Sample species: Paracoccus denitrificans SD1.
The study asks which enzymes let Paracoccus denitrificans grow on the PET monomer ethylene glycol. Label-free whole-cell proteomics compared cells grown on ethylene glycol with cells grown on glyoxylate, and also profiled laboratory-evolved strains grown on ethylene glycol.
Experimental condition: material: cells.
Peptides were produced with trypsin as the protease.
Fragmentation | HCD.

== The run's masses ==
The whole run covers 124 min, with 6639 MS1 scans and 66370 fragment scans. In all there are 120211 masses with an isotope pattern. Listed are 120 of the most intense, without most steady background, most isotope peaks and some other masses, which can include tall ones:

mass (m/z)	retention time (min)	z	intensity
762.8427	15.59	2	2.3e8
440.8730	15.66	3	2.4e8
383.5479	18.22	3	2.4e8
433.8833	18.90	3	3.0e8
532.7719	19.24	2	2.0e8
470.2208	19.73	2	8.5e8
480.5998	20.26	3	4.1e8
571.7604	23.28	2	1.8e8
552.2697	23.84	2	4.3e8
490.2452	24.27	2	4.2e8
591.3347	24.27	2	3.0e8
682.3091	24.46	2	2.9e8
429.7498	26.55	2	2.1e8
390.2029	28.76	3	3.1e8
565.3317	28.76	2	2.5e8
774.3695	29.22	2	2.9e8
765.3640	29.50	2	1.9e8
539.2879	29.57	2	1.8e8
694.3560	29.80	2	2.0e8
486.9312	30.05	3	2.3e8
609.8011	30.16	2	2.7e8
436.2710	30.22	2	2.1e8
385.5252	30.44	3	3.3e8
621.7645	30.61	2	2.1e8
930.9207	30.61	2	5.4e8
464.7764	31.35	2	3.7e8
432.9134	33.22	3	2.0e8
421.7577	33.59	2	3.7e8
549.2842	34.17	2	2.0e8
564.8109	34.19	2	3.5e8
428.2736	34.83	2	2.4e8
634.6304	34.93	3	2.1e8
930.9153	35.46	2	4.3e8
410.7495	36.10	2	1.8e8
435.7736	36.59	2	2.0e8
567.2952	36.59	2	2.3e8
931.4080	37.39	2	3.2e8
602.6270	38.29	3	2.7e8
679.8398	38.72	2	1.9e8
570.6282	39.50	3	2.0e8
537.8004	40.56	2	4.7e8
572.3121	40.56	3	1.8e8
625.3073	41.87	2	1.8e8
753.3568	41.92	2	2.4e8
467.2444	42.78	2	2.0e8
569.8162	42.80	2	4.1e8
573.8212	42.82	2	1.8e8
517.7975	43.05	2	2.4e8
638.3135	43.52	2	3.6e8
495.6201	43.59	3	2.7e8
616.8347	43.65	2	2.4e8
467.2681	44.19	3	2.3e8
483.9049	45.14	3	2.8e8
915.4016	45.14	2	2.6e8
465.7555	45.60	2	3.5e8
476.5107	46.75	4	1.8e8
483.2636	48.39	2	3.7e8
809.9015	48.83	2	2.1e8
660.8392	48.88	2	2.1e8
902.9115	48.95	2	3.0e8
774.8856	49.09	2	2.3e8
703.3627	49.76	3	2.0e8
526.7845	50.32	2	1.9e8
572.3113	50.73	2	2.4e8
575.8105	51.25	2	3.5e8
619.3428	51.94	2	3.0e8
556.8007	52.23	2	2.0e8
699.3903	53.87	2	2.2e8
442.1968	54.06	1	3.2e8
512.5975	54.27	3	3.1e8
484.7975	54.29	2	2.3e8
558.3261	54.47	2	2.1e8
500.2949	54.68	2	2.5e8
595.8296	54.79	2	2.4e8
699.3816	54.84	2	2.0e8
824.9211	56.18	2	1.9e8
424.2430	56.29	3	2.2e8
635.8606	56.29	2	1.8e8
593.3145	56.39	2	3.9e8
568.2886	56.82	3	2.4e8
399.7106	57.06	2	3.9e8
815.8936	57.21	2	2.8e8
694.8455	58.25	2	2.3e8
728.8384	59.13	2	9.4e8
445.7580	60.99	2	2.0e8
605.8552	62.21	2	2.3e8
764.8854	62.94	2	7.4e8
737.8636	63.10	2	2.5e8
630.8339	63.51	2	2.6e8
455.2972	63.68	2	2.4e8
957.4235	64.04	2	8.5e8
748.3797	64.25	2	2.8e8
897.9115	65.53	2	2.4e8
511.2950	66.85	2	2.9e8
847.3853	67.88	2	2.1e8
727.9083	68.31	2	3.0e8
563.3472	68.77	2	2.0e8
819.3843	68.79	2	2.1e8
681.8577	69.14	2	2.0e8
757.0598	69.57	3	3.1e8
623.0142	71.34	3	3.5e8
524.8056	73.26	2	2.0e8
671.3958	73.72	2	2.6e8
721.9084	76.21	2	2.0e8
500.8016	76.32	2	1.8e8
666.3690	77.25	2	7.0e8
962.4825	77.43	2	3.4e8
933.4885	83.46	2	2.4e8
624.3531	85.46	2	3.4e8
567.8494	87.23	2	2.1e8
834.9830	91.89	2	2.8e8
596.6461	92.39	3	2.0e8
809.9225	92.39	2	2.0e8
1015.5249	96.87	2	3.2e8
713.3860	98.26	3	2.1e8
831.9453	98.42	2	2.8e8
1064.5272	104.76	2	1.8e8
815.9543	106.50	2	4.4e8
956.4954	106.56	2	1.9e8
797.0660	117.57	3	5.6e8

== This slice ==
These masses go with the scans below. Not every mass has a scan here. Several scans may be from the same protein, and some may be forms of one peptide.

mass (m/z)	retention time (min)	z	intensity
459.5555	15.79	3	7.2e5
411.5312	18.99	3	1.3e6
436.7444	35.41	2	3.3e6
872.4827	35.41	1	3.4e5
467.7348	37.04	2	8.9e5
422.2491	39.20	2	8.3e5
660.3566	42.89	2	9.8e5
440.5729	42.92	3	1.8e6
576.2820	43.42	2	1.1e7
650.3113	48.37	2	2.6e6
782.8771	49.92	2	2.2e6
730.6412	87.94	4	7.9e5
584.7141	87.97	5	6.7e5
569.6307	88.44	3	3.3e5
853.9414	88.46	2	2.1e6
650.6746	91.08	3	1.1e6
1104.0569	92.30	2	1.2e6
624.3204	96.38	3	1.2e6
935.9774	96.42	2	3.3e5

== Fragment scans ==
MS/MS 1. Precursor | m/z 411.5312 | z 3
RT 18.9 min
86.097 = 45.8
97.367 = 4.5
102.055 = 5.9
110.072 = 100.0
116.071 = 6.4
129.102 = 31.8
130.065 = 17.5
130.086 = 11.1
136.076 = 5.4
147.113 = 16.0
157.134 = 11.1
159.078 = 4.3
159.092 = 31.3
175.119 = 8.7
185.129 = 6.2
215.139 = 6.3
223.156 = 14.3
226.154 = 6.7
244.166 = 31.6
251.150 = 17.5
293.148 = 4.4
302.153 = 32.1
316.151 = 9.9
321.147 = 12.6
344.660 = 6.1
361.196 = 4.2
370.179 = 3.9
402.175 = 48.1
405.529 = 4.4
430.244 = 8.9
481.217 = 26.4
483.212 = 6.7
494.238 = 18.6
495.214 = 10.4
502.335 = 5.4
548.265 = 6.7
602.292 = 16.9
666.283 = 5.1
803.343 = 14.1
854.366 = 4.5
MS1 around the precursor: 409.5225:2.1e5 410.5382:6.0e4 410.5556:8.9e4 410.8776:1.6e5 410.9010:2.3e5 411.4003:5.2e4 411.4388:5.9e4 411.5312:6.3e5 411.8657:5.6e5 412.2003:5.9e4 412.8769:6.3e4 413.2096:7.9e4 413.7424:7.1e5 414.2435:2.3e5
Top hit: HLQDHGDWPK, 99%
Protein: Cobaltochelatase CobN subunit (Pden_2532, A1B525)
Assignments: 110.072 imm H; 402.175 b7++; 86.097 imm L/I; 129.102 y1-H2O; 244.166 y2; 159.092 imm W; 494.238 b4; 251.150 b2; 602.292 y5; 147.113 y1; 223.156 a2; 803.343 b7; 130.086 y1-NH3; 495.214 b8++; 316.151 b5++; 430.244 y3; 483.212 y8-NH3++; 226.154 y2-H2O; 548.265 y9++; 344.660 b6++; 405.529 precursor-H2O+++; 361.196 b3-H2O; 370.179 y6++

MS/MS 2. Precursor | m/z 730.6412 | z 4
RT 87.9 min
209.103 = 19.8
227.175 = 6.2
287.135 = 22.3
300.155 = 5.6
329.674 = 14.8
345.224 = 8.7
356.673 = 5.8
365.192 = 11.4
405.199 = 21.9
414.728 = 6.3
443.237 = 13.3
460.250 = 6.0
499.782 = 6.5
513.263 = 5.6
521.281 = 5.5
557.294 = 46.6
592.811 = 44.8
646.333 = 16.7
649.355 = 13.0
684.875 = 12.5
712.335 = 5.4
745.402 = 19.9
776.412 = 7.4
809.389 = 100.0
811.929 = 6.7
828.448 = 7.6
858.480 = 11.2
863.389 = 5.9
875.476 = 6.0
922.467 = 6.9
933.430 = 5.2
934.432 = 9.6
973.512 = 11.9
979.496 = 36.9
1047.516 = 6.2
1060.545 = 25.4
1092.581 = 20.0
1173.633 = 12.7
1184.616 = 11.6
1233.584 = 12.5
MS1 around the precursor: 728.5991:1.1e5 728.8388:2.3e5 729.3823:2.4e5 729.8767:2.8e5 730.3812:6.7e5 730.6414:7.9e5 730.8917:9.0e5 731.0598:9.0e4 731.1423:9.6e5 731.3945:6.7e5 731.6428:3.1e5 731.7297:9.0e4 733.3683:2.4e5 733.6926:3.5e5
Top hit: AHQLAHAVGLDALASTGTILGIPHDDLGR, 99%
Protein: Cobaltochelatase CobN subunit (Pden_2532, A1B525)
Assignments: 809.389 y7; 557.294 b11++; 592.811 b12++; 979.496 y9; 405.199 y7++; 1092.581 y10; 209.103 b2; 329.674 b6++; 443.237 b9++; 649.355 b13++; 684.875 b14++; 1184.616 b12; 365.192 b7++; 345.224 y3; 828.448 b8; 776.412 y15++; 922.467 y8; 811.929 y16++; 499.782 b10++; 414.728 b8++; 227.175 int IL; 460.250 y4; 356.673 y6++; 300.155 int LDA; 521.281 b5; 712.335 y6

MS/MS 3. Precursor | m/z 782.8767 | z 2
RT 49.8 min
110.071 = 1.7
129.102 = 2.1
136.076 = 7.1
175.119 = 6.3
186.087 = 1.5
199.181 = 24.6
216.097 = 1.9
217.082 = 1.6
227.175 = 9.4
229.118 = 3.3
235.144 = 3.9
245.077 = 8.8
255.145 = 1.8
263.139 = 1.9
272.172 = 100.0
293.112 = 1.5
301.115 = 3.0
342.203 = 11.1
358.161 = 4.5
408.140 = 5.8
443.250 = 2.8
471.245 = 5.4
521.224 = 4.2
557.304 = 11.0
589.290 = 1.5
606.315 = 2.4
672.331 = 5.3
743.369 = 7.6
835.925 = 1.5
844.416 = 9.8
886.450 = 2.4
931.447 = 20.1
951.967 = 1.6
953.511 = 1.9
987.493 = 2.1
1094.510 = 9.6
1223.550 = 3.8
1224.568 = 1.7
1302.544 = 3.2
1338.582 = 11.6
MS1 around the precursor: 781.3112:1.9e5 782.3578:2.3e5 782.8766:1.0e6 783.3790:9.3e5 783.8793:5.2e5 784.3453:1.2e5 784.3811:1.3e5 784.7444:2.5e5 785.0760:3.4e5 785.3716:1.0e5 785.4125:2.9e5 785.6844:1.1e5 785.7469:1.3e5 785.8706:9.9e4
Top hit: LLDEYSTADGLDPR, 99%
Protein: Cobaltochelatase CobN subunit (Pden_2532, A1B525)
Assignments: 272.172 y2; 199.181 a2; 931.447 y9; 1338.582 y12; 342.203 b3; 557.304 y5; 844.416 y8; 1094.510 y10; 227.175 b2; 245.077 int DE; 743.369 y7; 136.076 imm Y; 175.119 y1; 408.140 int DEY; 471.245 b4; 672.331 y6; 358.161 int LDE; 521.224 int LDEY; 1223.550 y11; 229.118 int LD; 443.250 a4; 255.145 y2-NH3; 217.082 int DE-CO; 293.112 int EY

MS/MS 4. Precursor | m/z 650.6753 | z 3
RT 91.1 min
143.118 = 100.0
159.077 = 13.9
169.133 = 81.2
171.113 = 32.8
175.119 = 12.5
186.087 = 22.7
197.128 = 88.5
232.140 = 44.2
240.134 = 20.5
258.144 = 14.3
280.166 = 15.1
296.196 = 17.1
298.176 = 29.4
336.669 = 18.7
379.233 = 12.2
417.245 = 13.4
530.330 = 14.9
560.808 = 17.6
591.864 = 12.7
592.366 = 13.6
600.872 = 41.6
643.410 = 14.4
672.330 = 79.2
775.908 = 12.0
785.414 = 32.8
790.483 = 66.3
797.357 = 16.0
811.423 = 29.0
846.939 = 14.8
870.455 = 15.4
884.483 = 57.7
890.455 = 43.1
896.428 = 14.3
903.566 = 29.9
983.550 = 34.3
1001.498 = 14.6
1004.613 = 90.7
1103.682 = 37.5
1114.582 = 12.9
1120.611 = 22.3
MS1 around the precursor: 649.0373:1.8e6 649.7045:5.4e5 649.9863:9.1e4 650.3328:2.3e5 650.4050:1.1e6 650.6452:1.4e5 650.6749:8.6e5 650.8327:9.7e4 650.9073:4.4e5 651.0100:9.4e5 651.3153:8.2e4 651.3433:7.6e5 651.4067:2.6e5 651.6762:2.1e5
Top hit: GLSAADLAMHVVLPEVDGR, 99%
Protein: Cobaltochelatase CobN subunit (Pden_2532, A1B525)
Assignments: 143.118 a2; 672.330 y6; 884.483 y8; 232.140 y2; 890.455 y17++; 983.550 y9; 171.113 b2; 785.414 y7; 811.423 y15++; 1120.611 y10; 240.134 b3-H2O; 336.669 y6++; 560.808 y10++; 846.939 y16++; 258.144 b3; 159.077 int SA; 175.119 y1; 775.908 y14++

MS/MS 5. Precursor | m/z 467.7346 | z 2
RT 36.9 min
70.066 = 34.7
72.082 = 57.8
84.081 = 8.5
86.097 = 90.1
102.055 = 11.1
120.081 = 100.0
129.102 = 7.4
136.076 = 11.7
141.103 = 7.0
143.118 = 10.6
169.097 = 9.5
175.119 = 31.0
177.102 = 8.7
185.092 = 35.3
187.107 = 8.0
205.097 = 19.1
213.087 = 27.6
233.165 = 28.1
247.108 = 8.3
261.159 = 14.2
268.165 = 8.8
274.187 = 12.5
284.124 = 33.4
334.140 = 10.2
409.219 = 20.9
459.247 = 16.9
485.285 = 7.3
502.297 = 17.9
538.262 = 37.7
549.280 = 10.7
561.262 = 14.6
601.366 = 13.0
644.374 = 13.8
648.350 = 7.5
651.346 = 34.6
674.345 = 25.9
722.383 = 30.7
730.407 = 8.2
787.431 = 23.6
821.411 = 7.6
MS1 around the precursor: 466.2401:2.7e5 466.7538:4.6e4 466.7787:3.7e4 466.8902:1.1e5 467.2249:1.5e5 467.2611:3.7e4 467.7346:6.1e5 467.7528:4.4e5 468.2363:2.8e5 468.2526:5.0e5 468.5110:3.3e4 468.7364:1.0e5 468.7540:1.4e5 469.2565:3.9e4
Top hit: DPALEFSR, 99%
Protein: Cobaltochelatase CobN subunit (Pden_2532, A1B525)
Assignments: 120.081 imm F; 86.097 imm L/I; 538.262 y4; 185.092 a2; 70.066 imm P; 651.346 y5; 284.124 b3; 175.119 y1; 722.383 y6; 213.087 b2; 409.219 y3; 102.055 imm E; 169.097 int PA; 141.103 int PA-CO
Probably mixed in: FGEVVEVR (2+, m/z 467.75): 205.097 b2; 274.187 y2; 334.140 b3; 502.297 y4; 601.366 y5; 730.407 y6; 787.431 y7

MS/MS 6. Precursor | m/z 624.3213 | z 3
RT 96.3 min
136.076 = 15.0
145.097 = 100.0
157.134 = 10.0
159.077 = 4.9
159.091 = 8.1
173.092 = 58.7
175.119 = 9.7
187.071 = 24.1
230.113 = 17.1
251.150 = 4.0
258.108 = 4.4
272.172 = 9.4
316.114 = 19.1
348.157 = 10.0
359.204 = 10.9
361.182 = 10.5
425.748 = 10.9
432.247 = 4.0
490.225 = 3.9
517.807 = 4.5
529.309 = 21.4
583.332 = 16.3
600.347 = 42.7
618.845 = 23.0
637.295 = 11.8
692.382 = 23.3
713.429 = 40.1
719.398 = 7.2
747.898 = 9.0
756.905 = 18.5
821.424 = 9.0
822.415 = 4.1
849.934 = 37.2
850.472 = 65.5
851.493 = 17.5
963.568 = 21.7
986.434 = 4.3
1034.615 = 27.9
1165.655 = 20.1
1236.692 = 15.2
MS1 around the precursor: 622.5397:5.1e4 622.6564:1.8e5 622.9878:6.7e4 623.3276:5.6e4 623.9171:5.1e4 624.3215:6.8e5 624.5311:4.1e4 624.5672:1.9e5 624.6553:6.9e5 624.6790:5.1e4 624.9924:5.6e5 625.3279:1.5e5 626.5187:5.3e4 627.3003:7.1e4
Top hit: TAGEEFAMALHLAGLSPR, 99%
Protein: Cobaltochelatase CobN subunit (Pden_2532, A1B525)
Assignments: 145.097 a2; 173.092 b2; 600.347 y6; 713.429 y7; 849.934 y16++; 1034.615 y10; 187.071 int GE; 692.382 y13++; 618.845 y12++; 963.568 y9; 529.309 y5; 1165.655 y11; 316.114 int GEE; 756.905 y14++; 230.113 b3; 583.332 y11++; 1236.692 y12; 425.748 y8++; 359.204 y3; 348.157 int EFA; 175.119 y1; 272.172 y2; 821.424 y15++; 747.898 y14-H2O++; 159.077 int GE-CO; 517.807 y10++; 258.108 int AGE; 251.150 int LH

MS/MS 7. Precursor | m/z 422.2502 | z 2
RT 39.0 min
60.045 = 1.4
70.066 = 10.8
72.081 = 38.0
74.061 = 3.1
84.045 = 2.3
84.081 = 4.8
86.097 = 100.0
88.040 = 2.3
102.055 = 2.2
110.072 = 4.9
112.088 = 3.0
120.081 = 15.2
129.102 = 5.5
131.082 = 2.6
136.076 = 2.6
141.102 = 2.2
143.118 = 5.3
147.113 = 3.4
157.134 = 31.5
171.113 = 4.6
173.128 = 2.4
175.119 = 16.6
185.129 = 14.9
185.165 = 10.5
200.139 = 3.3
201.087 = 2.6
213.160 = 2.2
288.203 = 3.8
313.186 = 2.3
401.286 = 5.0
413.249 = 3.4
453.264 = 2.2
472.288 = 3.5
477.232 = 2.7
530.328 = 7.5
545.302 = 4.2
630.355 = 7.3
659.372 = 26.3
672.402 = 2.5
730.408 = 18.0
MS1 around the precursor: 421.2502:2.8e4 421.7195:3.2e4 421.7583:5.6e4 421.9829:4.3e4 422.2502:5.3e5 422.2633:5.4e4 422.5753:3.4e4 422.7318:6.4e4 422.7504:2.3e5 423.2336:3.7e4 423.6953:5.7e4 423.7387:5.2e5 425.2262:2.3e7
Top hit: LAEELLR, 99%
Protein: Cobaltochelatase CobN subunit (Pden_2532, A1B525)
Assignments: 86.097 imm L/I; 157.134 a2; 659.372 y5; 730.408 y6; 175.119 y1; 185.129 b2; 530.328 y4; 401.286 y3; 288.203 y2; 413.249 precursor-H2O++; 112.088 imm R-NH3; 201.087 int AE; 84.045 imm E-H2O; 102.055 imm E

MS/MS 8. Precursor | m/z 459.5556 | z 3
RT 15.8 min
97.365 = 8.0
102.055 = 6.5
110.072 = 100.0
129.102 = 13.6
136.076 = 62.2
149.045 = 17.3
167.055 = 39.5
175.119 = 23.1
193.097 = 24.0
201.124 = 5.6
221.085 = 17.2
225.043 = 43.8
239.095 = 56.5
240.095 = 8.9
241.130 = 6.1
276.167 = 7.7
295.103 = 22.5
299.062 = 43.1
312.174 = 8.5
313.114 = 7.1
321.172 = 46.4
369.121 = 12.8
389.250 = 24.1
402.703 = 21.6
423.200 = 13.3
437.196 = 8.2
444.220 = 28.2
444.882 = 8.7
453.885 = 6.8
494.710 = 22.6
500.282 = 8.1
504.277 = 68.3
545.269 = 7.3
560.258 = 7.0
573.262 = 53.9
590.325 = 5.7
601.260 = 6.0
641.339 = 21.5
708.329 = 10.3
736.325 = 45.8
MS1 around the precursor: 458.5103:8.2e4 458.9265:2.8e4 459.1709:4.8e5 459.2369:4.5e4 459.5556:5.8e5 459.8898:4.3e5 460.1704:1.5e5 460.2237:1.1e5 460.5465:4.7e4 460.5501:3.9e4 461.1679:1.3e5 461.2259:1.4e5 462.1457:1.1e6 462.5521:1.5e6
Top hit: TRADEYHDLTR, 99%
Protein: Cobaltochelatase CobN subunit (Pden_2532, A1B525)
Assignments: 110.072 imm H; 504.277 y4; 136.076 imm Y; 573.262 b5; 321.172 y5++; 736.325 b6; 444.220 b4; 389.250 y3; 175.119 y1; 494.710 b8++; 402.703 y6++; 641.339 y5; 708.329 a6; 437.196 b7++; 276.167 y2; 545.269 a5; 560.258 y9++; 453.885 precursor-NH3+++; 102.055 imm E; 241.130 b2-NH3

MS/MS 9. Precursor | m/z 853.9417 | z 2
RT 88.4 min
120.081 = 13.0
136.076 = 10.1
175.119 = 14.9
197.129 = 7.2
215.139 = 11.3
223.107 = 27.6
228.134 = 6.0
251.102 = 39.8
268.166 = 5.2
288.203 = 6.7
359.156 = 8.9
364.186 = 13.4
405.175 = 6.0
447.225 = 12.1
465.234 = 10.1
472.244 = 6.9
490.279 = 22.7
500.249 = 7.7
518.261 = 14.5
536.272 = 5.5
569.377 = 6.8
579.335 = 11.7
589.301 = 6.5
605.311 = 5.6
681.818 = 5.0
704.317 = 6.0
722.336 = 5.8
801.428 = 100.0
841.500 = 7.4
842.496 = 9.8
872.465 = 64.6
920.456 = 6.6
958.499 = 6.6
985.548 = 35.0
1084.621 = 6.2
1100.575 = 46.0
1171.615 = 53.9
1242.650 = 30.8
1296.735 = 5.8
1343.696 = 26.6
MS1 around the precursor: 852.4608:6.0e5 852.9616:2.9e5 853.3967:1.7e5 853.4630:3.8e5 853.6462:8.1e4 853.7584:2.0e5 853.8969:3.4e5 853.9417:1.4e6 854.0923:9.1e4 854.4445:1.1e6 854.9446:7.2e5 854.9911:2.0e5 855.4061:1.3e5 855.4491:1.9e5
Top hit: SYLTAADLAPVDAMIR, 99%
Protein: Cobaltochelatase CobN subunit (Pden_2532, A1B525)
Assignments: 801.428 y7; 872.465 y8; 1171.615 y11; 1100.575 y10; 251.102 b2; 985.548 y9; 1242.650 y12; 223.107 a2; 1343.696 y13; 490.279 y4; 175.119 y1; 518.261 b5-H2O; 364.186 b3; 447.225 b4-H2O; 215.139 int LT; 465.234 b4; 136.076 imm Y; 359.156 int TAAD; 197.129 int PV; 288.203 y2; 589.301 b6-H2O; 722.336 b7; 605.311 y5; 536.272 b5; 268.166 int APV

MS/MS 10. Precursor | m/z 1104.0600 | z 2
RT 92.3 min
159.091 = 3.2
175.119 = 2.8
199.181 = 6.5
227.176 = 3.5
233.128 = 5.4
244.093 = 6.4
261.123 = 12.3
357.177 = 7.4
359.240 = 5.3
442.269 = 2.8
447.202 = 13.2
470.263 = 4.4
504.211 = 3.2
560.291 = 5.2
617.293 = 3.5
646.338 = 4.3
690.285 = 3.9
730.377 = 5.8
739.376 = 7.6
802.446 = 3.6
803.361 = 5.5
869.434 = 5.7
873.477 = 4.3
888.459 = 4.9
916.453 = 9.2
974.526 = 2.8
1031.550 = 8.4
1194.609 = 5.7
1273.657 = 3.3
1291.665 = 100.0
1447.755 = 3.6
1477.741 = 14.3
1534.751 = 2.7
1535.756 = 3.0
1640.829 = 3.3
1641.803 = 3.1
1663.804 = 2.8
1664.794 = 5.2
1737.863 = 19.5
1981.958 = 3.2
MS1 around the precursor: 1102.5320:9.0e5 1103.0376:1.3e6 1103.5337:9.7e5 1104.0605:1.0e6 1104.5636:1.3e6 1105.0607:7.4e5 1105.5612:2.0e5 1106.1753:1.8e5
Top hit: LIGGEPYWPYGTASLQDLAR, 99%
Protein: Cobaltochelatase CobN subunit (Pden_2532, A1B525)
Assignments: 1291.665 y12; 1737.863 y15; 1477.741 y13; 447.202 int PYW; 261.123 int PY; 916.453 b8; 1031.550 y10; 739.376 y13++; 357.177 int LQD; 199.181 a2; 244.093 int QD; 730.377 b7; 1194.609 y11; 869.434 y15++; 233.128 int PY-CO; 359.240 y3; 888.459 a8; 470.263 b5; 646.338 y12++; 873.477 y8; 802.446 y7; 227.176 b2; 1273.657 y12-H2O; 159.091 imm W; 974.526 y9; 442.269 a5; 175.119 y1

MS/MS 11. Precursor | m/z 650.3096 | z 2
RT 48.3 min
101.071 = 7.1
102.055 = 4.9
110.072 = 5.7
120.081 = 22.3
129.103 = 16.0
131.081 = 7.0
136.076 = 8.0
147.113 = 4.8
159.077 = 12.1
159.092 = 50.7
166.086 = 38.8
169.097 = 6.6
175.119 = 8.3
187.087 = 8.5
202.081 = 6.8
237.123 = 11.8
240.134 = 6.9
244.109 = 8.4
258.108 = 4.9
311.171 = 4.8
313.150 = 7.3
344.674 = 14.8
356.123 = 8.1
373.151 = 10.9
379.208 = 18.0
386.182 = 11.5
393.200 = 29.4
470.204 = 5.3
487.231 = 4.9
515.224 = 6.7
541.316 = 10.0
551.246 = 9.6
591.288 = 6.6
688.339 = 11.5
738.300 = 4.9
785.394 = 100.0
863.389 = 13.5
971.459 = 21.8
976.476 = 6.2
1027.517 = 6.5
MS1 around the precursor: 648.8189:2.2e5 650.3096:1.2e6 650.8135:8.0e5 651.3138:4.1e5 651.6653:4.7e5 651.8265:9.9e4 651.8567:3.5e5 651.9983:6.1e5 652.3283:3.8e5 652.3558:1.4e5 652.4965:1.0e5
Top hit: AAWGEPPPDGFR, 99%
Protein: Cobaltochelatase CobN subunit (Pden_2532, A1B525)
Assignments: 785.394 y7; 159.092 imm W; 393.200 y7++; 120.081 imm F; 971.459 y9; 379.208 y3; 344.674 y6++; 688.339 y6; 386.182 b4; 373.151 int WGE; 244.109 int WG; 175.119 y1; 515.224 b5; 591.288 y5; 470.204 int WGEP; 102.055 imm E; 487.231 a5

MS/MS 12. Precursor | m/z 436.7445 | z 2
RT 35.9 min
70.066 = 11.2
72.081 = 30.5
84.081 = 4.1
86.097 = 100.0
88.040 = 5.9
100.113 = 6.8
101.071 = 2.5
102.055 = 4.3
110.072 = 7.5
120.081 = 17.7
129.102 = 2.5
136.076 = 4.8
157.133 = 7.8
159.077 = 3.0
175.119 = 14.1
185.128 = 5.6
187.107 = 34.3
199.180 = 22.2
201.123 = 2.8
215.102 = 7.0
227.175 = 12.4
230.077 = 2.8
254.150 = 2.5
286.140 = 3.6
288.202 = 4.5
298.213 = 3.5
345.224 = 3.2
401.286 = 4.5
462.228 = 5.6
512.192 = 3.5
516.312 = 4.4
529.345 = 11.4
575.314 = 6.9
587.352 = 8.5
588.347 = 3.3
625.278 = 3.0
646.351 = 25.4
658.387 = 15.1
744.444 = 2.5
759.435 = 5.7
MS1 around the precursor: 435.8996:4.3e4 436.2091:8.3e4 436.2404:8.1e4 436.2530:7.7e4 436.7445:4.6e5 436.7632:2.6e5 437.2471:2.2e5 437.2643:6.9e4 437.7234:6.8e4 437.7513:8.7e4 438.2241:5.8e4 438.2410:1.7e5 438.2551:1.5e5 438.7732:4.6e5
Top hit: DVEQIIR, 85%
Protein: ATP-dependent protease ATPase subunit HslU (hslU, A1B5T0)
Assignments: 86.097 imm L/I; 187.107 a2; 72.081 imm V; 199.180 int II-CO; 658.387 y5; 175.119 y1; 227.175 int II; 529.345 y4; 215.102 b2; 88.040 a1; 401.286 y3; 288.202 y2; 102.055 imm E; 101.071 imm Q

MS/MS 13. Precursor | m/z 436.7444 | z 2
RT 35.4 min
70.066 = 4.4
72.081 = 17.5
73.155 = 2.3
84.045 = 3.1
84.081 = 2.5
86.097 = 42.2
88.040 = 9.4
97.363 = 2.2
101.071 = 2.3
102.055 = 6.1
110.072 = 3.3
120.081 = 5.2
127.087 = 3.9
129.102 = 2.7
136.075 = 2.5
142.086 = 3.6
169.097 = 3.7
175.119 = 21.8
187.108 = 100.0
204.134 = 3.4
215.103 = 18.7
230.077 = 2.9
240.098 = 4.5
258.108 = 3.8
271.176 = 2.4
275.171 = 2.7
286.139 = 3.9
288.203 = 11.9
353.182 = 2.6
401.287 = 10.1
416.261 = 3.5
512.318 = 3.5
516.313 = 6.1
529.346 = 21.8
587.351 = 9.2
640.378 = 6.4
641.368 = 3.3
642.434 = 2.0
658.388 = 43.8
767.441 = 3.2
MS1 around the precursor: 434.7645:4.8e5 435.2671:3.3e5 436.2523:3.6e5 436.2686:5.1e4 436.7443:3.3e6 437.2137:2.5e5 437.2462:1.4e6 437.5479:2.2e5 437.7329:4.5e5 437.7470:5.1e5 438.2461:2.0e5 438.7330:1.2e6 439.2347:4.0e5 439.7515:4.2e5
The same precursor as scan 12 and at about the same time. Recurring here: that scan's b2, y1, y2, y3, y4 and y5.
Top hit: DVEQIIR, 90%
Protein: ATP-dependent protease ATPase subunit HslU (hslU, A1B5T0)
Assignments: 187.108 a2; 658.388 y5; 86.097 imm L/I; 529.346 y4; 175.119 y1; 215.103 b2; 72.081 imm V; 288.203 y2; 401.287 y3; 88.040 a1; 640.378 y5-H2O; 102.055 imm E; 240.098 int EQ-H2O; 258.108 int EQ; 512.318 y4-NH3; 84.045 imm E-H2O; 271.176 y2-NH3; 101.071 imm Q

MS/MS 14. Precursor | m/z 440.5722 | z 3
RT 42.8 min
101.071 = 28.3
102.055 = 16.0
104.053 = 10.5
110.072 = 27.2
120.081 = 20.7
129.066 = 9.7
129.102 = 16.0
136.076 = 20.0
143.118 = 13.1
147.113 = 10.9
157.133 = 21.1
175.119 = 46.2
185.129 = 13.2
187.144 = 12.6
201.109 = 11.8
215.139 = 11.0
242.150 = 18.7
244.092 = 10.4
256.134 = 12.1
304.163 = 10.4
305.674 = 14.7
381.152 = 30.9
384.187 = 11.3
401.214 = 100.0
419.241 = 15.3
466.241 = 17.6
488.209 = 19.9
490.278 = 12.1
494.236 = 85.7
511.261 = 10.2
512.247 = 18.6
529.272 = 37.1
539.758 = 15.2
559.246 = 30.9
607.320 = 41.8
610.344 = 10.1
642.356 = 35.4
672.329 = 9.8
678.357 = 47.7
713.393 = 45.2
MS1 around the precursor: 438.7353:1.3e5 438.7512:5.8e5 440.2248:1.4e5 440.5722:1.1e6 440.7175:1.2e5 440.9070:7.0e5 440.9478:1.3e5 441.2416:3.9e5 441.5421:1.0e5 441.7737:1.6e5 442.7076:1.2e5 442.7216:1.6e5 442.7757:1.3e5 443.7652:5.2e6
Top hit: HGADLIALQPER, 99%
Protein: Cobaltochelatase CobN subunit (Pden_2532, A1B525)
Assignments: 401.214 y3; 494.236 b5; 678.357 b7; 175.119 y1; 713.393 y6; 607.320 b6; 529.272 y4; 642.356 y5; 381.152 b4; 101.071 imm Q; 110.072 imm H; 157.133 int IA-CO; 242.150 int LQ; 512.247 y4-NH3; 466.241 a5; 102.055 imm E; 185.129 int IA; 256.134 y4-H2O++; 201.109 y3++; 384.187 y3-NH3; 304.163 y2; 244.092 int GAD; 511.261 y4-H2O; 129.066 int GA

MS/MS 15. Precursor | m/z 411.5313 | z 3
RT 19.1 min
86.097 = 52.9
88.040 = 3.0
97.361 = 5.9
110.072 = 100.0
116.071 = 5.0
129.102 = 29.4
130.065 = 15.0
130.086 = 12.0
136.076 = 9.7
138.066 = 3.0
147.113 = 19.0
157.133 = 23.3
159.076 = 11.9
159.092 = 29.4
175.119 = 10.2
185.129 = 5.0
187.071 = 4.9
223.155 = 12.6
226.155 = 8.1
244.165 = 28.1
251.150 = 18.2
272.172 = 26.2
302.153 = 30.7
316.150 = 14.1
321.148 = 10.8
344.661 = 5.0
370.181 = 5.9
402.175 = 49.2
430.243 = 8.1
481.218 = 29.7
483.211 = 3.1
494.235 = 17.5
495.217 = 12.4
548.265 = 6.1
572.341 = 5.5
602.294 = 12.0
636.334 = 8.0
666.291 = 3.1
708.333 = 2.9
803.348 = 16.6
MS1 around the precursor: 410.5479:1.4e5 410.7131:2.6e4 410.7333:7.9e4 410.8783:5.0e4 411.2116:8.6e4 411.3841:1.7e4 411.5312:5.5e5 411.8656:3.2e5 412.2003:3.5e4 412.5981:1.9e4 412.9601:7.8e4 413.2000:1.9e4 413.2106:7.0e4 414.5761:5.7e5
Same precursor as scan 1 and at about the same time. Recurring here: that scan's b7++, b8++, y1, y2, y3, y5, y6++ and y9++.
Top hit: HLQDHGDWPK, 99%
Protein: Cobaltochelatase CobN subunit (Pden_2532, A1B525)
Assignments: 110.072 imm H; 86.097 imm L/I; 402.175 b7++; 129.102 y1-H2O; 159.092 imm W; 244.165 y2; 147.113 y1; 251.150 b2; 494.235 b4; 803.348 b7; 316.150 b5++; 223.155 a2; 495.217 b8++; 602.294 y5; 130.086 y1-NH3; 226.155 y2-H2O; 430.243 y3; 548.265 y9++; 370.181 y6++; 344.661 b6++; 483.211 y8-NH3++; 88.040 imm D

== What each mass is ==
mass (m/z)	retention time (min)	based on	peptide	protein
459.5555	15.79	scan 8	TRADEYHDLTR	Cobaltochelatase CobN subunit (A1B525)
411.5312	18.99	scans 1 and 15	HLQDHGDWPK	Cobaltochelatase CobN subunit (A1B525)
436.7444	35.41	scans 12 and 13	DVEQIIR	hslU
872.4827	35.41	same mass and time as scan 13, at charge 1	DVEQIIR	hslU
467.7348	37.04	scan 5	DPALEFSR	Cobaltochelatase CobN subunit (A1B525)
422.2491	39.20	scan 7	LAEELLR	Cobaltochelatase CobN subunit (A1B525)
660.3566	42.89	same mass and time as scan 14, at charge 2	HGADLIALQPER	Cobaltochelatase CobN subunit (A1B525)
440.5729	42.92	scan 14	HGADLIALQPER	Cobaltochelatase CobN subunit (A1B525)
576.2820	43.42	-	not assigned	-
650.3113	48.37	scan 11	AAWGEPPPDGFR	Cobaltochelatase CobN subunit (A1B525)
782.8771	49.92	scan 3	LLDEYSTADGLDPR	Cobaltochelatase CobN subunit (A1B525)
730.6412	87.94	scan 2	AHQLAHAVGLDALASTGTILGIPHDDLGR	Cobaltochelatase CobN subunit (A1B525)
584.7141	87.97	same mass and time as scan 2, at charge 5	AHQLAHAVGLDALASTGTILGIPHDDLGR	Cobaltochelatase CobN subunit (A1B525)
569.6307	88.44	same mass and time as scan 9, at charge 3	SYLTAADLAPVDAMIR	Cobaltochelatase CobN subunit (A1B525)
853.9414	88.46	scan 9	SYLTAADLAPVDAMIR	Cobaltochelatase CobN subunit (A1B525)
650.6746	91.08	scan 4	GLSAADLAMHVVLPEVDGR	Cobaltochelatase CobN subunit (A1B525)
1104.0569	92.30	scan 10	LIGGEPYWPYGTASLQDLAR	Cobaltochelatase CobN subunit (A1B525)
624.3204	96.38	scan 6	TAGEEFAMALHLAGLSPR	Cobaltochelatase CobN subunit (A1B525)
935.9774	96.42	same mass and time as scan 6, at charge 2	TAGEEFAMALHLAGLSPR	Cobaltochelatase CobN subunit (A1B525)

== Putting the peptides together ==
- Scans 1, 2, 3, 4, 5, 6, 7, 8, 9, 10, 11, 14 and 15: 12 peptides of Cobaltochelatase CobN subunit (Pden_2532, A1B525). These scans cover residues 86-105, 204-219, 298-316, 331-338, 378-406, 437-448, 454-465, 470-480, 580-593, 713-719, 721-730 and 744-761 of its 1056 residues.